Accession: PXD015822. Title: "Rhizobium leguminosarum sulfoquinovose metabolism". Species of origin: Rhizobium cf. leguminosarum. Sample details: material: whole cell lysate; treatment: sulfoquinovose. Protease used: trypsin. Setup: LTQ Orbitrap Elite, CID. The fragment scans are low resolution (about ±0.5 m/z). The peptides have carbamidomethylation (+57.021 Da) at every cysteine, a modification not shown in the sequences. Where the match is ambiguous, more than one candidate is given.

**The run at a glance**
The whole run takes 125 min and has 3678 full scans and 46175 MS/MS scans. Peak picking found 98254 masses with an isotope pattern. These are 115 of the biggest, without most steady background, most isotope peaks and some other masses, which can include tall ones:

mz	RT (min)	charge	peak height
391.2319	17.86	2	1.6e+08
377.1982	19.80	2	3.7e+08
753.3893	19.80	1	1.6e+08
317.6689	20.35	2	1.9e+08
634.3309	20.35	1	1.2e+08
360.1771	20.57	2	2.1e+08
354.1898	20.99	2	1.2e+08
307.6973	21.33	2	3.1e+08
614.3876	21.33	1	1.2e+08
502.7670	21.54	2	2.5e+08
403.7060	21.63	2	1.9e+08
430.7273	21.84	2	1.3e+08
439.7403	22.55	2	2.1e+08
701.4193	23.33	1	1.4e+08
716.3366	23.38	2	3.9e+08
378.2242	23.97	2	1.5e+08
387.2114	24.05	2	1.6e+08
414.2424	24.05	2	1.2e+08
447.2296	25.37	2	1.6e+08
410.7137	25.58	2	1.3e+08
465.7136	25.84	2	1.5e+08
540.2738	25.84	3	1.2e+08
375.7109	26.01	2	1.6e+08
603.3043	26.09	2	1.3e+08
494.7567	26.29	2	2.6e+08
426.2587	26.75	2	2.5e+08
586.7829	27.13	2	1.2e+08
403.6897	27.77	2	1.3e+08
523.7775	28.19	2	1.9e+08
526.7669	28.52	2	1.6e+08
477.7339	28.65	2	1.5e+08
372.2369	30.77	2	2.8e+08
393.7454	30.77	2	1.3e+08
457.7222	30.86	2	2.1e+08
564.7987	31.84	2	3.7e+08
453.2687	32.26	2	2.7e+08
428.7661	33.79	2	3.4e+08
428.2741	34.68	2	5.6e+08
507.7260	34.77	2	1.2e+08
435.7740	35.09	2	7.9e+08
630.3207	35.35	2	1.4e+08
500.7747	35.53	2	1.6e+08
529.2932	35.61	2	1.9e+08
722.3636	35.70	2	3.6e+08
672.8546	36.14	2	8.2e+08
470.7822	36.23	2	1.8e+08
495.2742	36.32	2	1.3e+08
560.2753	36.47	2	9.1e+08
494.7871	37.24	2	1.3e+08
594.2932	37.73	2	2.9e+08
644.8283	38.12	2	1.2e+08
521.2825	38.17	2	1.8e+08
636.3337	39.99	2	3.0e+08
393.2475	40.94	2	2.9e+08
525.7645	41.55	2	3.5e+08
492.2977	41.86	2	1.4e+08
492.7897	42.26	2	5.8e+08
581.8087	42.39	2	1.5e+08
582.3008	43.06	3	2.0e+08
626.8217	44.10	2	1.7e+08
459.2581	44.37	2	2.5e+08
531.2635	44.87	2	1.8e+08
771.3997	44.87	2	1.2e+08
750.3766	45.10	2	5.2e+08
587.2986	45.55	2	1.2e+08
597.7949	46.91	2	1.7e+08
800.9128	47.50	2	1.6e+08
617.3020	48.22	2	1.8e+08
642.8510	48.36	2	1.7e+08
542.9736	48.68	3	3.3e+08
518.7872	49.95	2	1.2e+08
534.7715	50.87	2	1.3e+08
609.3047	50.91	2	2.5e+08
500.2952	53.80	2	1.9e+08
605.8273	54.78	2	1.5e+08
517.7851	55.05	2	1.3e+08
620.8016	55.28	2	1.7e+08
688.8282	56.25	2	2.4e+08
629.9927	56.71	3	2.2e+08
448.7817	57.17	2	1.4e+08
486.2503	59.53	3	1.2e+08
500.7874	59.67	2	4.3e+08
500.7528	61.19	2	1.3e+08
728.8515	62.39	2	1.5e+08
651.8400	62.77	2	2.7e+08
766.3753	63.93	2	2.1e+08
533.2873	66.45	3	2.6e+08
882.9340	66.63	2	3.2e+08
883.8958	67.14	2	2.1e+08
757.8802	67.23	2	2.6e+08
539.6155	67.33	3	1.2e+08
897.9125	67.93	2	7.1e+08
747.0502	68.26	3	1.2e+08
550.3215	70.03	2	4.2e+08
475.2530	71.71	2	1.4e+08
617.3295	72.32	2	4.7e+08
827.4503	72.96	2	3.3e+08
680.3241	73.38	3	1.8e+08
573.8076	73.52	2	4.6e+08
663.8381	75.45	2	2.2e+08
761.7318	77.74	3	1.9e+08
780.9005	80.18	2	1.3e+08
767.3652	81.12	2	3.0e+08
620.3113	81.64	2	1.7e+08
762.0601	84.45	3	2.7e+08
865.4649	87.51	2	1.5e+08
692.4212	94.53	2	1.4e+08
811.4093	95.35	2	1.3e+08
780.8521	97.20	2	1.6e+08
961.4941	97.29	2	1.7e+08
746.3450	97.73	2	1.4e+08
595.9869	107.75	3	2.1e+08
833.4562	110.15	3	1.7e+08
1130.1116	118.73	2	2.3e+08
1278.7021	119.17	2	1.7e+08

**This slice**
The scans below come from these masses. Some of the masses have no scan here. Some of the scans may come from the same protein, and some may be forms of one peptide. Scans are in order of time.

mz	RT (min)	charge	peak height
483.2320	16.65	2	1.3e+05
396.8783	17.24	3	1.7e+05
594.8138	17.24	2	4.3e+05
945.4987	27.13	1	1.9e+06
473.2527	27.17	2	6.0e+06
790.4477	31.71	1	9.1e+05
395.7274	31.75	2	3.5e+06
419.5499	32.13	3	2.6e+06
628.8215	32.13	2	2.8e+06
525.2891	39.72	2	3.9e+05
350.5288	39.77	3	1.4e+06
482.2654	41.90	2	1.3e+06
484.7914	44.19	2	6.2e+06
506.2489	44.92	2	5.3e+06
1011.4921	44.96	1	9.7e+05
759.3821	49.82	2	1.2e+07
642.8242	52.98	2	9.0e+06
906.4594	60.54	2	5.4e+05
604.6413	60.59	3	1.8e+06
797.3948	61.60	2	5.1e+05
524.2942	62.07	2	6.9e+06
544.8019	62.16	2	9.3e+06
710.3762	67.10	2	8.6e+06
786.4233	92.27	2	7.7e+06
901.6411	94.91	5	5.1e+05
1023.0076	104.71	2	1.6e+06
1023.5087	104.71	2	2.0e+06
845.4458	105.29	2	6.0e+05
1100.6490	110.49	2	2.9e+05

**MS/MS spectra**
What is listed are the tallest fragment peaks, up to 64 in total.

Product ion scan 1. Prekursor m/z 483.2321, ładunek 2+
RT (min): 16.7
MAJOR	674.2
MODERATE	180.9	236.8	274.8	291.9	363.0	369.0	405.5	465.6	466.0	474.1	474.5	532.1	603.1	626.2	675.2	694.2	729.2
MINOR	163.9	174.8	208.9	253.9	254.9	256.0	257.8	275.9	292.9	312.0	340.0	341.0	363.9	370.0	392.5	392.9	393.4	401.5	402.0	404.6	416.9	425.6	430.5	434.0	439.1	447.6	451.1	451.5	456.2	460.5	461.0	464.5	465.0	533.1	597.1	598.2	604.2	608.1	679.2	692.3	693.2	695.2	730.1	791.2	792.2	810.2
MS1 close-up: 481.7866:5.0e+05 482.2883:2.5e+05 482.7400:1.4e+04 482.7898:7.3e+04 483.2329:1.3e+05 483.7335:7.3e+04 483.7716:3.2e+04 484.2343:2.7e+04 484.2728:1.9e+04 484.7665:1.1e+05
Peak identities: {"b2-NH3": 274.8, "b2": 291.9, "y2": 312.0, "b3": 363.0, "b3+i": 363.9, "y3": 369.0, "y3+i": 370.0, "y7^2": 401.5, "b4-NH3": 416.9, "b4": 434.0, "prec-H2O^2": 474.1, "y4": 532.1, "y4+i": 533.1, "b5": 597.1, "y5": 603.1, "y5+i": 604.2, "a6": 626.2, "y6": 674.2, "y6+i": 675.2, "b7": 791.2, "b7+i": 792.2}
Leading candidate: YQAAYGHR, probability 99%

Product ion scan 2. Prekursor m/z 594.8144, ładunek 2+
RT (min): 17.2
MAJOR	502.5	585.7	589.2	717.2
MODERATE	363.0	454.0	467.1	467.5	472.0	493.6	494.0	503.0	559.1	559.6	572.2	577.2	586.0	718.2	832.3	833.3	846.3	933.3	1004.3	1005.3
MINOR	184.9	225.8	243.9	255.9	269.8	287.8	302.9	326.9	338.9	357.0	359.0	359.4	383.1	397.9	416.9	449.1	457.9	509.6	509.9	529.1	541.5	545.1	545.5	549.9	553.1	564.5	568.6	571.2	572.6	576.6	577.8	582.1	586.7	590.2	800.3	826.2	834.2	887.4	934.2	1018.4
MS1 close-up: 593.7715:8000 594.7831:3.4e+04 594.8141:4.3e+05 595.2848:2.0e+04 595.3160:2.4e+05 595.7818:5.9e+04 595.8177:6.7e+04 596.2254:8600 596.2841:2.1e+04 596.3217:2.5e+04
Peak identities: {"b2": 184.9, "b3": 255.9, "b4": 357.0, "y6^2": 359.0, "y3": 363.0, "b5-H2O": 454.0, "y8^2": 467.1, "b5": 472.0, "y9-H2O^2": 493.6, "y9^2": 502.5, "y10^2": 559.1, "y5-H2O": 571.2, "a6 or y5-NH3": 572.2, "b6-H2O": 582.1, "prec-H2O^2": 585.7, "y5": 589.2, "y5+i": 590.2, "y6": 717.2, "y6+i": 718.2, "b8": 826.2, "y7": 832.3, "y7+i": 833.3, "y8": 933.3, "y8+i": 934.2, "y9": 1004.3, "y9+i": 1005.3}
Leading candidate: ALATDKPETSR, probability 99%

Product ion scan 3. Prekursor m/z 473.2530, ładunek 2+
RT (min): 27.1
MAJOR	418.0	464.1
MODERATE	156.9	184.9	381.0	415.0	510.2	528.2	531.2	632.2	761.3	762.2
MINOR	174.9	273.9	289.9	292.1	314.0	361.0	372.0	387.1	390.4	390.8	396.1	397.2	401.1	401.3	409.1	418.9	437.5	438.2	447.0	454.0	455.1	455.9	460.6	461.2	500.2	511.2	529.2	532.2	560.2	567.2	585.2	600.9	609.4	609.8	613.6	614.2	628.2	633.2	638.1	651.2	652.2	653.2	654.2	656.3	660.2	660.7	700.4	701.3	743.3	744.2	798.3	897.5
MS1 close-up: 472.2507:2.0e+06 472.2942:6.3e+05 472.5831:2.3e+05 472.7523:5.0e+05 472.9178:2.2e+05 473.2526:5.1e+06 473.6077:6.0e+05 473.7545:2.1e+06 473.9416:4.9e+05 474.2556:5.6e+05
Peak identities: {"y1-H2O or a2": 156.9, "y1": 174.9, "b2": 184.9, "y2": 289.9, "b3": 314.0, "y3": 361.0, "y7^2": 381.0, "a4": 387.1, "b4": 415.0, "y4": 418.0, "y4+i": 418.9, "y8^2": 437.5, "prec-H2O^2": 464.1, "a5": 500.2, "b5-H2O": 510.2, "b5-H2O+i": 511.2, "b5": 528.2, "b5+i": 529.2, "y5": 531.2, "y5+i": 532.2, "b6-H2O": 567.2, "b6": 585.2, "y6-H2O": 614.2, "a7": 628.2, "y6": 632.2, "y6+i": 633.2, "b7-H2O": 638.1, "b7": 656.3, "y7": 761.3, "y7+i": 762.2}
Leading candidate: ALETIGADR, probability 99%

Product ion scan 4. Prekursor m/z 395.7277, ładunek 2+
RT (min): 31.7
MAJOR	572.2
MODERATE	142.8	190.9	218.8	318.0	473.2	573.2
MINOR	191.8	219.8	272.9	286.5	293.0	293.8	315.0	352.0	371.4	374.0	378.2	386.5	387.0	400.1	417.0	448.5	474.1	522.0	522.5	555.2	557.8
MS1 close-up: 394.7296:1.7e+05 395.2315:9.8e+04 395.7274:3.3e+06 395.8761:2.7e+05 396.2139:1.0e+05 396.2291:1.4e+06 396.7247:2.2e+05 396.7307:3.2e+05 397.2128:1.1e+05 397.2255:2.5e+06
Peak identities: {"a2": 190.9, "b2": 218.8, "b3": 318.0, "y6^2": 352.0, "y3": 374.0, "prec-H2O^2": 386.5, "y4": 473.2, "y4+i": 474.1, "y5": 572.2, "y5+i": 573.2}
Leading candidate: SMVVNIK, probability 90% / AM[Oxidation]VVNIK, probability 5%

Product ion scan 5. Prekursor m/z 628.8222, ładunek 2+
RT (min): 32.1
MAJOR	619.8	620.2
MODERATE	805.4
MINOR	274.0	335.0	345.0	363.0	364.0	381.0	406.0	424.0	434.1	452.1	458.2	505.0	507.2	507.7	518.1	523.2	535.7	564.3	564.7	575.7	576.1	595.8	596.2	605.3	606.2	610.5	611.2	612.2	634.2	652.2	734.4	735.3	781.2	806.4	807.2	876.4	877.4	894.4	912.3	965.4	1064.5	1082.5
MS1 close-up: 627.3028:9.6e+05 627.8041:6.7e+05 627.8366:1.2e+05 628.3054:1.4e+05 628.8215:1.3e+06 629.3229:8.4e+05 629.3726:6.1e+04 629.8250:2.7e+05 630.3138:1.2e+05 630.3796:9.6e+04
Peak identities: {"y2": 274.0, "y3": 345.0, "b4-H2O": 363.0, "b4-H2O+i": 364.0, "b4": 381.0, "b5-H2O": 434.1, "b5": 452.1, "y4": 458.2, "b6-H2O": 505.0, "y9^2": 507.2, "b6": 523.2, "y11^2": 564.3, "y5": 605.3, "prec-H2O^2": 619.8, "b7": 652.2, "y6": 734.4, "y6+i": 735.3, "y7": 805.4, "y7+i": 806.4, "y8": 876.4, "y8+i": 877.4, "b9": 912.3}
Leading candidate: EGGHAAEFIAVR, probability 99%

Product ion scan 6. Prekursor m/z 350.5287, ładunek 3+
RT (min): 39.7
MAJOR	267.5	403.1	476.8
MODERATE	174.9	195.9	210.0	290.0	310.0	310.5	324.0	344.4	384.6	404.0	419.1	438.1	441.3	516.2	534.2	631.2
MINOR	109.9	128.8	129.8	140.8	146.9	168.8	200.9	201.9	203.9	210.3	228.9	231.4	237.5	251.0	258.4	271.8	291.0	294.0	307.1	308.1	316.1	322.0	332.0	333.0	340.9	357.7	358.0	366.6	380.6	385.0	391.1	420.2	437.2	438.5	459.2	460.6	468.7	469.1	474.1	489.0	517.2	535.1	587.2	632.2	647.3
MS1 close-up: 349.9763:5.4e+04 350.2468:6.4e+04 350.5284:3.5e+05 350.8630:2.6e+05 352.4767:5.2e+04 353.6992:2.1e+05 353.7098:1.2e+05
Peak identities: {"immonium H": 109.9, "y1": 174.9, "b4-H2O^2": 200.9, "b4^2": 210.0, "b5^2": 267.5, "y2": 290.0, "y5^2": 316.1, "b6^2": 324.0, "prec-H2O^3": 344.4, "b7^2": 380.6, "y6^2": 384.6, "y3": 403.1, "y3+i": 404.0, "b4": 419.1, "b4+i": 420.2, "b8^2": 438.1, "y7^2": 441.3, "y8^2": 476.8, "y4": 516.2, "y4+i": 517.2, "b5": 534.2, "b5+i": 535.1, "y5": 631.2, "y5+i": 632.2, "b6": 647.3}
Leading candidate: PALHDILDR, probability 99%

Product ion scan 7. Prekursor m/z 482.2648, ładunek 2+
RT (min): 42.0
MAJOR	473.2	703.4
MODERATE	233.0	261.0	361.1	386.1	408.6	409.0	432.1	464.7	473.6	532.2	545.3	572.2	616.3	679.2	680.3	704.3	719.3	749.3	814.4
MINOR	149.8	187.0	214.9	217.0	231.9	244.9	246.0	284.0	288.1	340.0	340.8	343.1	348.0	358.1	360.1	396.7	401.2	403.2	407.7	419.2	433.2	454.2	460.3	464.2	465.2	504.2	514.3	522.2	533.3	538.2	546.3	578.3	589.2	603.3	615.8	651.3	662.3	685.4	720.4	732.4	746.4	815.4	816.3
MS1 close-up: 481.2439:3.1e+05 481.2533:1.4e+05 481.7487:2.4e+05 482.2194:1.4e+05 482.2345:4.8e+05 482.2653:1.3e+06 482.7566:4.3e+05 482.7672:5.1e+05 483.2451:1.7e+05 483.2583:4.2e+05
Peak identities: {"a2": 233.0, "b2": 261.0, "y3-H2O": 343.1, "y3": 361.1, "b4-H2O": 401.2, "y8^2": 408.6, "b4": 419.2, "y4": 432.1, "y4+i": 433.2, "prec-H2O^2": 473.2, "b5-H2O": 514.3, "b5": 532.2, "b5+i": 533.3, "y5": 545.3, "y5+i": 546.3, "b6": 603.3, "y6": 616.3, "y7-H2O": 685.4, "y7": 703.4, "y7+i": 704.3, "b7": 732.4}
Leading candidate: FLSAIAEGR, probability 99%

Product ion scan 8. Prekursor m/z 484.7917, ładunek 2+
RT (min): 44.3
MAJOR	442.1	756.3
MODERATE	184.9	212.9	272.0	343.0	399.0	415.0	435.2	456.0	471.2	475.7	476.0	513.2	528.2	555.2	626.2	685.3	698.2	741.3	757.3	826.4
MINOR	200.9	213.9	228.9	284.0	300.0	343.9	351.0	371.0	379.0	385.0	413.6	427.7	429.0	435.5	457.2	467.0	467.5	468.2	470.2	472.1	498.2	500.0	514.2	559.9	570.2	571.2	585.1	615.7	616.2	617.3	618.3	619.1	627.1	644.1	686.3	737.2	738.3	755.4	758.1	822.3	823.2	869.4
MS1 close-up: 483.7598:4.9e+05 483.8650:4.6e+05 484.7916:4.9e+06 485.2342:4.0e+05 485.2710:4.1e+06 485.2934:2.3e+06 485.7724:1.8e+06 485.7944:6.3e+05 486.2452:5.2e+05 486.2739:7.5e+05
Peak identities: {"b4 or y3": 343.0, "y8^2": 413.6, "b5 or y4": 456.0, "prec-H2O^2": 475.7, "y5": 513.2, "y5+i": 514.2, "y6 or b7": 626.2, "y7-H2O": 737.2, "y7-NH3": 738.3, "y7": 755.4, "b9": 822.3, "y8": 826.4}
Leading candidate: AAAEIGIPVK, probability 60% / AAAEIGVPIK, probability 30% / VLADVPNIK, probability 5%

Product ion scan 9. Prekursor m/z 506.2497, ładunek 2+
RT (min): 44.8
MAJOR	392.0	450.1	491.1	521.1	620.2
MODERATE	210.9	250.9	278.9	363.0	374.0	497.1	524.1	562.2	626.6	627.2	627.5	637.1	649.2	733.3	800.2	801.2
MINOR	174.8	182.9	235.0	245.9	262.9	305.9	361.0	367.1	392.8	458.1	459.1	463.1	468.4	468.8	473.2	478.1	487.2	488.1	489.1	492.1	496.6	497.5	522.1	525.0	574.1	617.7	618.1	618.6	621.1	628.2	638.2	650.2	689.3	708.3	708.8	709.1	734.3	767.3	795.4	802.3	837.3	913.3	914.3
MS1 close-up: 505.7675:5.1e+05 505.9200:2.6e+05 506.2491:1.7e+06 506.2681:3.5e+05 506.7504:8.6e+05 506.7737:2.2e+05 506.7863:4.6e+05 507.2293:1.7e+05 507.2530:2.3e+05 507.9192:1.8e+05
Peak identities: {"y1": 174.8, "a2": 250.9, "b2": 278.9, "y2": 305.9, "y3": 363.0, "y7^2": 367.1, "b3-H2O": 374.0, "b3": 392.0, "b3+i": 392.8, "y4": 450.1, "a4": 463.1, "b4-H2O": 473.2, "b4": 491.1, "b4+i": 492.1, "prec-H2O^2": 497.1, "y5": 521.1, "y5+i": 522.1, "b5": 562.2, "y6": 620.2, "y6+i": 621.1, "b6": 649.2, "b6+i": 650.2, "y7": 733.3, "y7+i": 734.3, "b8": 837.3}
Leading candidate: DYLVASGMR, probability 99%

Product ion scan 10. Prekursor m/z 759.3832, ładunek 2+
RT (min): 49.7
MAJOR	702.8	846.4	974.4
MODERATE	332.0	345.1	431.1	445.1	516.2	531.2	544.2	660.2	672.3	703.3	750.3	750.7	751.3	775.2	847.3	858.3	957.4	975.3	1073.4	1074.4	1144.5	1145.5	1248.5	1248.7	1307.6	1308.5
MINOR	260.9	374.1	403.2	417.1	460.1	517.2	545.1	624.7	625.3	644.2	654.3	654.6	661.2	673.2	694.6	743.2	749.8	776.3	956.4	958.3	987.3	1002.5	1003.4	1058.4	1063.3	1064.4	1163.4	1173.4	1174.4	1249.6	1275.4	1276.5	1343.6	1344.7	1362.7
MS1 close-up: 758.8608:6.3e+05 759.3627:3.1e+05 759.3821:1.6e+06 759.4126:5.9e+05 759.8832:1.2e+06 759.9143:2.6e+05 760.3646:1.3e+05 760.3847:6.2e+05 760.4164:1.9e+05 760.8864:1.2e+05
Peak identities: {"y3": 345.1, "b3": 374.1, "a4": 417.1, "b4": 445.1, "y4": 460.1, "a5": 516.2, "y5": 531.2, "b5": 544.2, "b5+i": 545.1, "a6": 644.2, "b6-H2O": 654.3, "y6": 660.2, "y6+i": 661.2, "b6": 672.3, "b6+i": 673.2, "y13^2": 702.8, "b7": 743.2, "prec-H2O^2": 750.3, "y7": 775.2, "y7+i": 776.3, "y8": 846.4, "y8+i": 847.3, "b8": 858.3, "y9-H2O": 956.4, "y9-NH3": 957.4, "y9-NH3+i": 958.3, "y9": 974.4, "y9+i": 975.3, "b9": 987.3, "b10": 1058.4, "y10": 1073.4, "y10+i": 1074.4, "y11": 1144.5, "y11+i": 1145.5, "b11": 1173.4, "y12": 1307.6, "y12+i": 1308.5, "b13": 1343.6, "b13+i": 1344.7}
Leading candidate: LPYAVQADEADAVR, probability 99%

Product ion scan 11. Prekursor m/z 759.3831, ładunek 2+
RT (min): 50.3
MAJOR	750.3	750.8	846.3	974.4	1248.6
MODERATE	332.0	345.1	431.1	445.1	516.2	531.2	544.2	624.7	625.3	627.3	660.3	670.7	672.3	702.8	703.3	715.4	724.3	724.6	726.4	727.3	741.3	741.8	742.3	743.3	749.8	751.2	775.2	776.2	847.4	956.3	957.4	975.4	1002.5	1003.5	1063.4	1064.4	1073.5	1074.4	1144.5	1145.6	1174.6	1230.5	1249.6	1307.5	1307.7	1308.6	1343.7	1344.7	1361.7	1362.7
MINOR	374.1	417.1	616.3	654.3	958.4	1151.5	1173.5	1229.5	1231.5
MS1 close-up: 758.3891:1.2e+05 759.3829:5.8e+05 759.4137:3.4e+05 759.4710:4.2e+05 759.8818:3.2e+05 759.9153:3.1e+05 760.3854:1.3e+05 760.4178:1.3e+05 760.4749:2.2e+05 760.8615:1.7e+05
The same precursor as scan 10. Recurring here: scan 10's y6, y7, y8, y9, y10, y11, y12 and y13^2.
Peak identities: {"y3": 345.1, "b3": 374.1, "a4": 417.1, "b4": 445.1, "y5": 531.2, "b5": 544.2, "b6-H2O or y12^2": 654.3, "y6": 660.3, "b6": 672.3, "y13^2": 702.8, "a7": 715.4, "prec-H2O^2": 750.8, "y7": 775.2, "y7+i": 776.2, "y8": 846.3, "y8+i": 847.4, "y9-NH3": 957.4, "y9-NH3+i": 958.4, "y9": 974.4, "y9+i": 975.4, "y10": 1073.5, "y10+i": 1074.4, "y11": 1144.5, "y11+i": 1145.6, "b11": 1173.5, "y12": 1307.5, "b13": 1343.7, "b13+i": 1344.7}
Leading candidate: LPYAVQADEADAVR, probability 99%

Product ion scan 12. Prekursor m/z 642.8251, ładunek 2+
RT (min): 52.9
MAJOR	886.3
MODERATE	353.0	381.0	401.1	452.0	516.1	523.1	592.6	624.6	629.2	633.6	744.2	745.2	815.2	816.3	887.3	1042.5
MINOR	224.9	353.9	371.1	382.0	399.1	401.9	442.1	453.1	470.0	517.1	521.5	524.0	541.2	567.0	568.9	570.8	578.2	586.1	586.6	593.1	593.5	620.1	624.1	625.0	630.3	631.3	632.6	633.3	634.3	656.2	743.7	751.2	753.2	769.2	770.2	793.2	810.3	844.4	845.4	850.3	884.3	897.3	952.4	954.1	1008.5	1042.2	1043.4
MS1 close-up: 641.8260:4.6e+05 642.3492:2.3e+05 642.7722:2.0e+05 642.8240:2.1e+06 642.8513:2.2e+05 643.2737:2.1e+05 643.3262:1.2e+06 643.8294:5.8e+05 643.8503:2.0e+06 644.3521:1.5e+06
Peak identities: {"b2-H2O": 224.9, "a4": 371.1, "b4-H2O": 381.0, "b4-H2O+i": 382.0, "b4": 399.1, "y3": 401.1, "y3+i": 401.9, "a5": 442.1, "b5-H2O": 452.0, "b5": 470.0, "y4": 516.1, "y4+i": 517.1, "b6-H2O": 523.1, "b6-H2O+i": 524.0, "b6": 541.2, "y11^2": 578.2, "y5": 629.2, "y5+i": 630.3, "prec-H2O^2": 633.6, "b7": 656.2, "y6": 744.2, "y6+i": 745.2, "b8-H2O": 751.2, "b8": 769.2, "y7": 815.2, "y7+i": 816.3, "b9": 884.3, "y8": 886.3, "y8+i": 887.3, "y10": 1042.5, "y10+i": 1043.4}
Leading candidate: ELGVAADIDPER, probability 99%

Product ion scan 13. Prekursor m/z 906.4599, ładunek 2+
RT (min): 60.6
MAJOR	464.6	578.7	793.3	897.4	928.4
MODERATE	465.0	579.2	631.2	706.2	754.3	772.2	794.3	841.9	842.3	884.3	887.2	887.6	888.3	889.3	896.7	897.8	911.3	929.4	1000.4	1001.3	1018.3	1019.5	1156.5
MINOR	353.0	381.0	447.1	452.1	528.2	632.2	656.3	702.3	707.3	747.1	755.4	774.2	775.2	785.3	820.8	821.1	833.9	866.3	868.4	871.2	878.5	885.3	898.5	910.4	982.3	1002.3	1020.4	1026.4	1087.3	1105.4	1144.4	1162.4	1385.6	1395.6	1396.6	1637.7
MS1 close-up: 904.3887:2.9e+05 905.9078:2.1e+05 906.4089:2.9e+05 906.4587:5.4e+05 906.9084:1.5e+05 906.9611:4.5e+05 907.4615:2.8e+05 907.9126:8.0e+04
Against scan 12, this peptide measures about 527.27 Da heavier. Shared peaks include that scan's b7 and b9. Shifted by that mass: that scan's y3 to 928.4 (y7 here), y5 to 1156.5 (y9 here).
Peak identities: {"b4-H2O": 381.0, "b5-H2O": 452.1, "y4-H2O": 528.2, "y9^2": 578.7, "b7": 656.3, "y5": 702.3, "y15^2": 842.3, "b9-H2O": 866.3, "b9": 884.3, "b9+i": 885.3, "prec-H2O^2": 897.4, "y7-H2O": 910.4, "y7": 928.4, "y7+i": 929.4, "y8-NH3": 1026.4, "y9": 1156.5, "y12-NH3": 1396.6, "b15": 1637.7}
Leading candidate: ELGVAADIDPEREIER, probability 99%

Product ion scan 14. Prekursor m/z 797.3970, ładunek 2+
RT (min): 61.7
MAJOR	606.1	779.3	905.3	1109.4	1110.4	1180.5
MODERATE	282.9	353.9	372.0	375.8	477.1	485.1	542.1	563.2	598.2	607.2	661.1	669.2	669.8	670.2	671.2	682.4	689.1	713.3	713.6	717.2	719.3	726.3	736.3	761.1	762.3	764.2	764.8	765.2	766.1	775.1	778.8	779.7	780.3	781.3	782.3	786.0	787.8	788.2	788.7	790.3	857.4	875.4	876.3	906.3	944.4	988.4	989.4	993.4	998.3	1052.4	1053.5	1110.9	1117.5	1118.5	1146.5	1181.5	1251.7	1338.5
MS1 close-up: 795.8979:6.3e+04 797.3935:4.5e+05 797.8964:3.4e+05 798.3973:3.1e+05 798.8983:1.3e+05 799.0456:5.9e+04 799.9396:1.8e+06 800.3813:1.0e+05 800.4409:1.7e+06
Peak identities: {"y4": 477.1, "b6": 485.1, "b7": 542.1, "y5": 606.1, "y5+i": 607.2, "y13^2": 669.8, "b8": 689.1, "y6": 719.3, "y14^2": 726.3, "prec-H2O^2": 788.2, "y7": 790.3, "b10": 875.4, "y8": 905.3, "y8+i": 906.3, "b11": 988.4, "b11+i": 989.4, "y9": 1052.4, "y9+i": 1053.5, "y10": 1109.4, "y10+i": 1110.4, "b12": 1117.5, "b12+i": 1118.5, "y11": 1180.5, "y11+i": 1181.5, "y13": 1338.5}
Leading candidate: AAISAAGFDALETNSR, probability 99%

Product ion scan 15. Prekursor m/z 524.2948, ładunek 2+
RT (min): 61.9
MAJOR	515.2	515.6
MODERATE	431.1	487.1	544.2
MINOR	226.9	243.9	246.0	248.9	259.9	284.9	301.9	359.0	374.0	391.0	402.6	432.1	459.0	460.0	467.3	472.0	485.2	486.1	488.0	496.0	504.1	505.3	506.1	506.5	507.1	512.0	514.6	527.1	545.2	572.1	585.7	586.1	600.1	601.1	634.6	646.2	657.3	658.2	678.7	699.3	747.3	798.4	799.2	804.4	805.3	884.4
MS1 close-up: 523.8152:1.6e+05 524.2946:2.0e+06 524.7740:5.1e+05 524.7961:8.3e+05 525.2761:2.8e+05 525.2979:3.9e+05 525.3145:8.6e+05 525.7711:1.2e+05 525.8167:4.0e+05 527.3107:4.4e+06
Peak identities: {"b3": 391.0, "y4": 431.1, "y4+i": 432.1, "b4-NH3": 487.1, "b4-NH3+i": 488.0, "prec-H2O^2": 515.2, "y5": 544.2, "y5+i": 545.2, "b5-NH3": 600.1, "b5-NH3+i": 601.1, "a6": 646.2, "y7": 804.4, "y7+i": 805.3}
Leading candidate: QDFILGNIK, probability 99%

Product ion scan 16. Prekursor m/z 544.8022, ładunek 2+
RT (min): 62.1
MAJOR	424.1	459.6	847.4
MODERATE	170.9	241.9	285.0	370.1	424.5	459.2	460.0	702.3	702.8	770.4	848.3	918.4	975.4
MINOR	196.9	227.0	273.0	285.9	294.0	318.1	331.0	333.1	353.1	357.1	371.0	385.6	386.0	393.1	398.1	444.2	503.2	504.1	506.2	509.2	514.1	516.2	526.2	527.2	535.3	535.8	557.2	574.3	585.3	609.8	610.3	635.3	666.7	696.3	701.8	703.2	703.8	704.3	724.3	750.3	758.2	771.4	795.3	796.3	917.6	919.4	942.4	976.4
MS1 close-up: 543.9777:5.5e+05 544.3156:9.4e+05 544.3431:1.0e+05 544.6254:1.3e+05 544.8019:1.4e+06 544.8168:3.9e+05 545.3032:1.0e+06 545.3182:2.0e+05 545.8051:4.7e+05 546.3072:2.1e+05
Peak identities: {"b2": 170.9, "b3": 241.9, "y2": 294.0, "y5^2": 318.1, "y3": 393.1, "y7^2": 424.1, "y8^2": 459.6, "y4": 506.2, "prec-H2O^2": 535.8, "y5": 635.3, "b7": 696.3, "y6": 750.3, "b8": 795.3, "b8+i": 796.3, "y7": 847.4, "y7+i": 848.3, "y8": 918.4, "y8+i": 919.4, "b9": 942.4, "y9": 975.4, "y9+i": 976.4}
Leading candidate: LGAPDELVFK, probability 99%

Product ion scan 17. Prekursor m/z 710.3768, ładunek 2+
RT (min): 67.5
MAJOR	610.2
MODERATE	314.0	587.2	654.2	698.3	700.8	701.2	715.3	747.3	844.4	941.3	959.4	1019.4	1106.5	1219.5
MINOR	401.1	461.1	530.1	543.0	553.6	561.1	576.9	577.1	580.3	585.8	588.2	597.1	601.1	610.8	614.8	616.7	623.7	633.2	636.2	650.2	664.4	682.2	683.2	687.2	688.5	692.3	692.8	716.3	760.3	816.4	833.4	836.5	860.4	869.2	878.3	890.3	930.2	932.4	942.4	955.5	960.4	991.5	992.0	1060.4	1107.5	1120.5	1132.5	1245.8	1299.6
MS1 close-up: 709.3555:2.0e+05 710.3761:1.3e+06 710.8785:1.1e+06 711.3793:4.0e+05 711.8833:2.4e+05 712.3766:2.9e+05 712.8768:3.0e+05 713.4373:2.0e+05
Peak identities: {"b3": 314.0, "y3": 401.1, "b4": 461.1, "y4": 530.1, "y5": 587.2, "y5+i": 588.2, "y10^2": 610.2, "b6-H2O": 687.2, "y6-NH3": 698.3, "prec-H2O^2": 701.2, "y6": 715.3, "y6+i": 716.3, "b7-NH3": 816.4, "b7": 833.4, "y7": 844.4, "b8": 890.3, "y8-H2O": 941.3, "y8": 959.4, "y8+i": 960.4, "b9": 1019.4, "y9": 1106.5, "y9+i": 1107.5, "b10": 1132.5, "y10": 1219.5, "b11": 1245.8}
Leading candidate: TVLFDEQGEIIR, probability 99%

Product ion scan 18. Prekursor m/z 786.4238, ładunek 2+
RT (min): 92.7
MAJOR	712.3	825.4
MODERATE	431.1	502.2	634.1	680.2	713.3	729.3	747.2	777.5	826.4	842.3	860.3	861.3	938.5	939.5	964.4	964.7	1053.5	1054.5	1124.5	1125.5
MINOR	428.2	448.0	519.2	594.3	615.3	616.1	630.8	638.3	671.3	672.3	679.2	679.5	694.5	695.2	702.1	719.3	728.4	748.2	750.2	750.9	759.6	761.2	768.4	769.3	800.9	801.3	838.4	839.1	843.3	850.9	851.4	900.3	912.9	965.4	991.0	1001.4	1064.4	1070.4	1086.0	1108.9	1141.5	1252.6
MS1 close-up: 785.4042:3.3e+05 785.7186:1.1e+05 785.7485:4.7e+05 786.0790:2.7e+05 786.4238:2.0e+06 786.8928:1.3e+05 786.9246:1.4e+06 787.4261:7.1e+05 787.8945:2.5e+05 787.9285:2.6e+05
Peak identities: {"y4": 431.1, "b5": 448.0, "y5": 502.2, "b6": 519.2, "y6": 615.3, "b7-H2O": 616.1, "b7": 634.1, "y7": 712.3, "y7+i": 713.3, "a8": 719.3, "b8-H2O": 729.3, "b8": 747.2, "b8+i": 748.2, "prec-H2O^2": 777.5, "y8": 825.4, "y8+i": 826.4, "b9-H2O": 842.3, "b9-H2O+i": 843.3, "b9": 860.3, "b9+i": 861.3, "y9": 938.5, "y9+i": 939.5, "y10": 1053.5, "y10+i": 1054.5, "b11": 1070.4, "y11": 1124.5, "y11+i": 1125.5, "b12": 1141.5, "y13": 1252.6}
Leading candidate: FGDGAADILPLAGLNK, probability 99%

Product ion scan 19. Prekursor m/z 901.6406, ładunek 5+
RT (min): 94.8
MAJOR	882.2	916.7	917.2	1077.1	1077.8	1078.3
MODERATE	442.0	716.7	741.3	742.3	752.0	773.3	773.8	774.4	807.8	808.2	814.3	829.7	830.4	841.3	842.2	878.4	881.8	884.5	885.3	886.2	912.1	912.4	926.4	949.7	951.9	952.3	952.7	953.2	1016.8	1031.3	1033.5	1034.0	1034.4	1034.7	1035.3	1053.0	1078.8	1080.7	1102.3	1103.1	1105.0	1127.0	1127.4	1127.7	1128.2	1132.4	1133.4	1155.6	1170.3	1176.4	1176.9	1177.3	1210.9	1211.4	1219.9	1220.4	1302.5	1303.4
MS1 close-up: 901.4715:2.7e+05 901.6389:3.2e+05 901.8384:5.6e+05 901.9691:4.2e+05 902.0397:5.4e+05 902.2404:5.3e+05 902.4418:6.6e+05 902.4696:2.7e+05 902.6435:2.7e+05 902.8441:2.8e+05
Peak identities: {"y7": 741.3, "b8": 841.3, "b8+i": 842.2, "b16^2": 917.2, "y9": 926.4, "b25^3": 949.7, "y17^2 or b9-NH3": 952.3, "y18^2": 1033.5, "y19^2": 1077.1, "b20^2 or y20^2": 1127.0, "b21^2": 1176.9, "b22^2": 1220.4}
Leading candidate: VPTADLEDQRPLRPDEEAYGVSYDEIDDFLEGKPVGEIAR, probability 90%

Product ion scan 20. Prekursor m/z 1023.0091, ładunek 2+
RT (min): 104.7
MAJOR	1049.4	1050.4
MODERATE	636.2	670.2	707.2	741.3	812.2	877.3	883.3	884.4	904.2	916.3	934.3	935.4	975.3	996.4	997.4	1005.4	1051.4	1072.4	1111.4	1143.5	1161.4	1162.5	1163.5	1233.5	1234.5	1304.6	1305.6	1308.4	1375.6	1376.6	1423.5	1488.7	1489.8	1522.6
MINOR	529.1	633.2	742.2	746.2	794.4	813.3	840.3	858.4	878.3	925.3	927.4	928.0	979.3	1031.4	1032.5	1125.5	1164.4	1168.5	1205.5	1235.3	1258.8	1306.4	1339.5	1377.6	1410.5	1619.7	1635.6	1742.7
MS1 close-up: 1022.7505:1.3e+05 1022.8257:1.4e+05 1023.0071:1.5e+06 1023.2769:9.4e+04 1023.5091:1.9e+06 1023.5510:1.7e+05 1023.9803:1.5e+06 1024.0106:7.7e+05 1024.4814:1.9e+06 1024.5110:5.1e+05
Peak identities: {"a6": 529.1, "y6": 636.2, "b7": 670.2, "y7": 707.2, "b8": 741.3, "b8+i": 742.2, "b9-H2O": 794.4, "b9": 812.2, "b9+i": 813.3, "y9": 877.3, "y9+i": 878.3, "b10": 883.3, "b10+i": 884.4, "y10-H2O": 916.3, "y10": 934.3, "y10+i": 935.4, "b11": 996.4, "b11+i": 997.4, "y11-H2O": 1031.4, "y11-NH3": 1032.5, "y11": 1049.4, "y11+i": 1050.4, "b12": 1111.4, "y12": 1162.5, "y12+i": 1163.5, "b13": 1168.5, "y13": 1233.5, "y13+i": 1234.5, "y14": 1304.6, "y14+i": 1305.6, "y15": 1375.6, "y15+i": 1376.6, "y16": 1488.7, "y16+i": 1489.8, "y17": 1619.7, "b19": 1742.7}
Leading candidate: APADAMLAAALN[Deamidated]GGLAFADAGR, probability 98%

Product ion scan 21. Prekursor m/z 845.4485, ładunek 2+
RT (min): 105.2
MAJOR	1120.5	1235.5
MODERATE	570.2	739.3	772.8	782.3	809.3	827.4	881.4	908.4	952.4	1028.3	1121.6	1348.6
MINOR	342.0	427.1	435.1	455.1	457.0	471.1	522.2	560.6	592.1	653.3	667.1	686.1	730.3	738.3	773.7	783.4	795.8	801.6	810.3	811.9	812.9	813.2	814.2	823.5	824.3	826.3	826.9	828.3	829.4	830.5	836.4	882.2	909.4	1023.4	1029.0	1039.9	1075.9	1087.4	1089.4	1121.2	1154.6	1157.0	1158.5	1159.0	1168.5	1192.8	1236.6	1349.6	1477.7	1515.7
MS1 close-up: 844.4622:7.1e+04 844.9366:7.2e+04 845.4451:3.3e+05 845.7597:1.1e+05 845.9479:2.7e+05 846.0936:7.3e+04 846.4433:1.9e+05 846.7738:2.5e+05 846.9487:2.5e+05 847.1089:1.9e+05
Peak identities: {"b3": 342.0, "a4": 427.1, "y3": 435.1, "b4": 455.1, "y4": 522.2, "b5": 570.2, "y5": 653.3, "b6": 667.1, "b7": 738.3, "y13^2": 739.3, "y6": 782.3, "y6+i": 783.4, "b8": 809.3, "b8+i": 810.3, "prec-H2O^2": 836.4, "y7": 881.4, "y7+i": 882.2, "b9": 908.4, "b9+i": 909.4, "y8": 952.4, "y9": 1023.4, "y10": 1120.5, "b11": 1168.5, "y11": 1235.5, "y11+i": 1236.6, "y12": 1348.6, "y12+i": 1349.6, "y13": 1477.7, "b14": 1515.7}
Leading candidate: VLEIDPAAVEMSFIR, probability 99%

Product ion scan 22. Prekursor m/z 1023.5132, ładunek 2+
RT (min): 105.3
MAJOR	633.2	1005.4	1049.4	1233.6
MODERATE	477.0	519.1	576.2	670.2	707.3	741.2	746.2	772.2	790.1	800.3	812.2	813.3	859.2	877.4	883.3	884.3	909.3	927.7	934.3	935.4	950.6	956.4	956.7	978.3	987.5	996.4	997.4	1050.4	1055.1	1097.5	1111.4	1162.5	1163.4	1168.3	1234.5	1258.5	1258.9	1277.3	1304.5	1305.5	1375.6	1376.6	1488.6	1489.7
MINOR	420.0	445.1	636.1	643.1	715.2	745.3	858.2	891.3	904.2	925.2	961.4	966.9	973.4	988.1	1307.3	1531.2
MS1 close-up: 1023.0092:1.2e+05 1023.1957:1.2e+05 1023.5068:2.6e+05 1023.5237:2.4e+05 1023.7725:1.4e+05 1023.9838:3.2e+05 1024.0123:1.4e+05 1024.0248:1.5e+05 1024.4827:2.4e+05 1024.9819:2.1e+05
Peak identities: {"y6": 636.1, "b7": 670.2, "y7": 707.3, "b8": 741.2, "b9": 812.2, "b9+i": 813.3, "y9": 877.4, "b10": 883.3, "b10+i": 884.3, "y10": 934.3, "y10+i": 935.4, "b11-H2O or y21-H2O^2": 978.3, "y21^2": 987.5, "b11": 996.4, "b11+i": 997.4, "y11": 1049.4, "y11+i": 1050.4, "b12": 1111.4, "y12": 1162.5, "y12+i": 1163.4, "b13": 1168.3, "y13": 1233.6, "y13+i": 1234.5, "y14": 1304.5, "y14+i": 1305.5, "y15": 1375.6, "y15+i": 1376.6, "y16": 1488.6, "y16+i": 1489.7}
Leading candidate: APADAMLAAALN[Deamidated]GGLAFADAGR picked at isotope +1, probability 50% / other, probability 50%

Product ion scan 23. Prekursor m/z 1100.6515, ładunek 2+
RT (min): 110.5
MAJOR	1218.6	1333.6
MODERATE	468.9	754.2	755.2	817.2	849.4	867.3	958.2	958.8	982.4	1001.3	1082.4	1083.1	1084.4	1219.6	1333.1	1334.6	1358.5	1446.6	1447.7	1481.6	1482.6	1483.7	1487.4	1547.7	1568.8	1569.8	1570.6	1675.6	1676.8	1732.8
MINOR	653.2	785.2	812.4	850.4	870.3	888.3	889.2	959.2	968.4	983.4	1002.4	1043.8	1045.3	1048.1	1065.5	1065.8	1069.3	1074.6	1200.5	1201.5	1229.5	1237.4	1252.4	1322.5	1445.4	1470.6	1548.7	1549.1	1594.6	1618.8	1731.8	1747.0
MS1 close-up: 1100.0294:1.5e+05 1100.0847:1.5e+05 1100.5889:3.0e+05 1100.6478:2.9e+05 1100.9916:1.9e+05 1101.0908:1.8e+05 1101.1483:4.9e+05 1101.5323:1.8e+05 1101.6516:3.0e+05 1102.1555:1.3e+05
Peak identities: {"y5": 468.9, "y7 or b6": 653.2, "b7": 754.2, "b8-H2O": 849.4, "b8": 867.3, "b9": 982.4, "b9+i": 983.4, "y20^2": 1043.8, "y12-H2O": 1200.5, "y12": 1218.6, "y12+i": 1219.6, "y13": 1333.6, "y13+i": 1334.6, "y14": 1446.6, "y14+i": 1447.7, "y15 or b14": 1547.7, "b15": 1618.8, "y16": 1675.6, "y16+i": 1676.8, "b16": 1731.8, "y17": 1747.0}
Leading candidate: LLQVAQTIDPEIILAIGPAPK, probability 50% / LLQVAQTIDPELILAIGPAPK, probability 50%

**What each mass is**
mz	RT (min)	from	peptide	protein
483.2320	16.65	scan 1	YQAAYGHR	Plasmid partitioning protein RepB (A0A1B1CNN3)
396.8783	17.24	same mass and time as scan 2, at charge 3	ALATDKPETSR	Plasmid partitioning protein RepB (A0A1B1CNN3)
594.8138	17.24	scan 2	ALATDKPETSR	Plasmid partitioning protein RepB (A0A1B1CNN3)
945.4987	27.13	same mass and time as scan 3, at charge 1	ALETIGADR	nadE
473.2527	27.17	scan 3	ALETIGADR	nadE
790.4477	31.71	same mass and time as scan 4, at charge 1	SMVVNIK	nadE
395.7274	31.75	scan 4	SMVVNIK	nadE
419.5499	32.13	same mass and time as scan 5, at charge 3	EGGHAAEFIAVR	nadE
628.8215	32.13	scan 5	EGGHAAEFIAVR	nadE
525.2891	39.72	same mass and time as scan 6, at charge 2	PALHDILDR	Glycerol-3-phosphatase (A0A154INZ6)
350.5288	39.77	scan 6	PALHDILDR	Glycerol-3-phosphatase (A0A154INZ6)
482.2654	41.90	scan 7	FLSAIAEGR	Glycerol-3-phosphatase (A0A154INZ6)
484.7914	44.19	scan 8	AAAEIGIPVK (uncertain)	a variant or close relative of Plasmid partitioning protein RepB (A0A1B1CNN3), if the peptide is right
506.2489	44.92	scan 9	DYLVASGMR	nadE
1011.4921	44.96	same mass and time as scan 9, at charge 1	DYLVASGMR	nadE
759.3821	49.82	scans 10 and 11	LPYAVQADEADAVR	nadE
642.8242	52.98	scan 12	ELGVAADIDPER	nadE
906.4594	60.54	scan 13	ELGVAADIDPEREIER	nadE
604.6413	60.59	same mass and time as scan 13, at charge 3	ELGVAADIDPEREIER	nadE
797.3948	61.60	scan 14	AAISAAGFDALETNSR	Plasmid partitioning protein RepB (A0A1B1CNN3)
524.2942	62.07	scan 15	QDFILGNIK	nadE
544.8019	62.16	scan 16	LGAPDELVFK	nadE
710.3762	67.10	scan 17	TVLFDEQGEIIR	nadE
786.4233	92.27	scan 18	FGDGAADILPLAGLNK	nadE
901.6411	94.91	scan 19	VPTADLEDQRPLRPDEEAYGVSYDEIDDFLEGKPVGEIAR	nadE
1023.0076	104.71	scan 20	APADAMLAAALN[Deamidated]GGLAFADAGR	nadE
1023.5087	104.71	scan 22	APADAMLAAALN[Deamidated]GGLAFADAGR picked at isotope +1 (uncertain)	nadE, if the peptide is right
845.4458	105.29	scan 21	VLEIDPAAVEMSFIR	Plasmid partitioning protein RepB (A0A1B1CNN3)
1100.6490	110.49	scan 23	LLQVAQTIDPEIILAIGPAPK (I or L uncertain)	Plasmid partitioning protein RepB (A0A1B1CNN3)

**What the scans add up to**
- Scans 1, 2, 14, 21 and 23: 5 peptides of Plasmid partitioning protein RepB (BA011_37785, A0A1B1CNN3, Rhizobium leguminosarum). These scans cover residues 66-80, 119-126, 189-220 and 244-259 of its 329 residues. Scan 8 may belong here too.
- Scans 3, 4, 5, 9, 10, 11, 12, 13, 15, 16, 17, 18, 19 and 20: 13 peptides of NH(3)-dependent NAD(+) synthetase (nadE, A0A7Y2R375, Rhizobium laguerreae). These scans cover residues 2-29, 36-44, 72-144, 180-195 and 205-254 of its 277 residues. Scan 22 may belong here too.
- Scans 6 and 7: 2 peptides of Glycerol-3-phosphatase (A4A59_11340, A0A154INZ6, Rhizobium leguminosarum). These scans cover residues 2-10 and 98-106 of its 222 residues.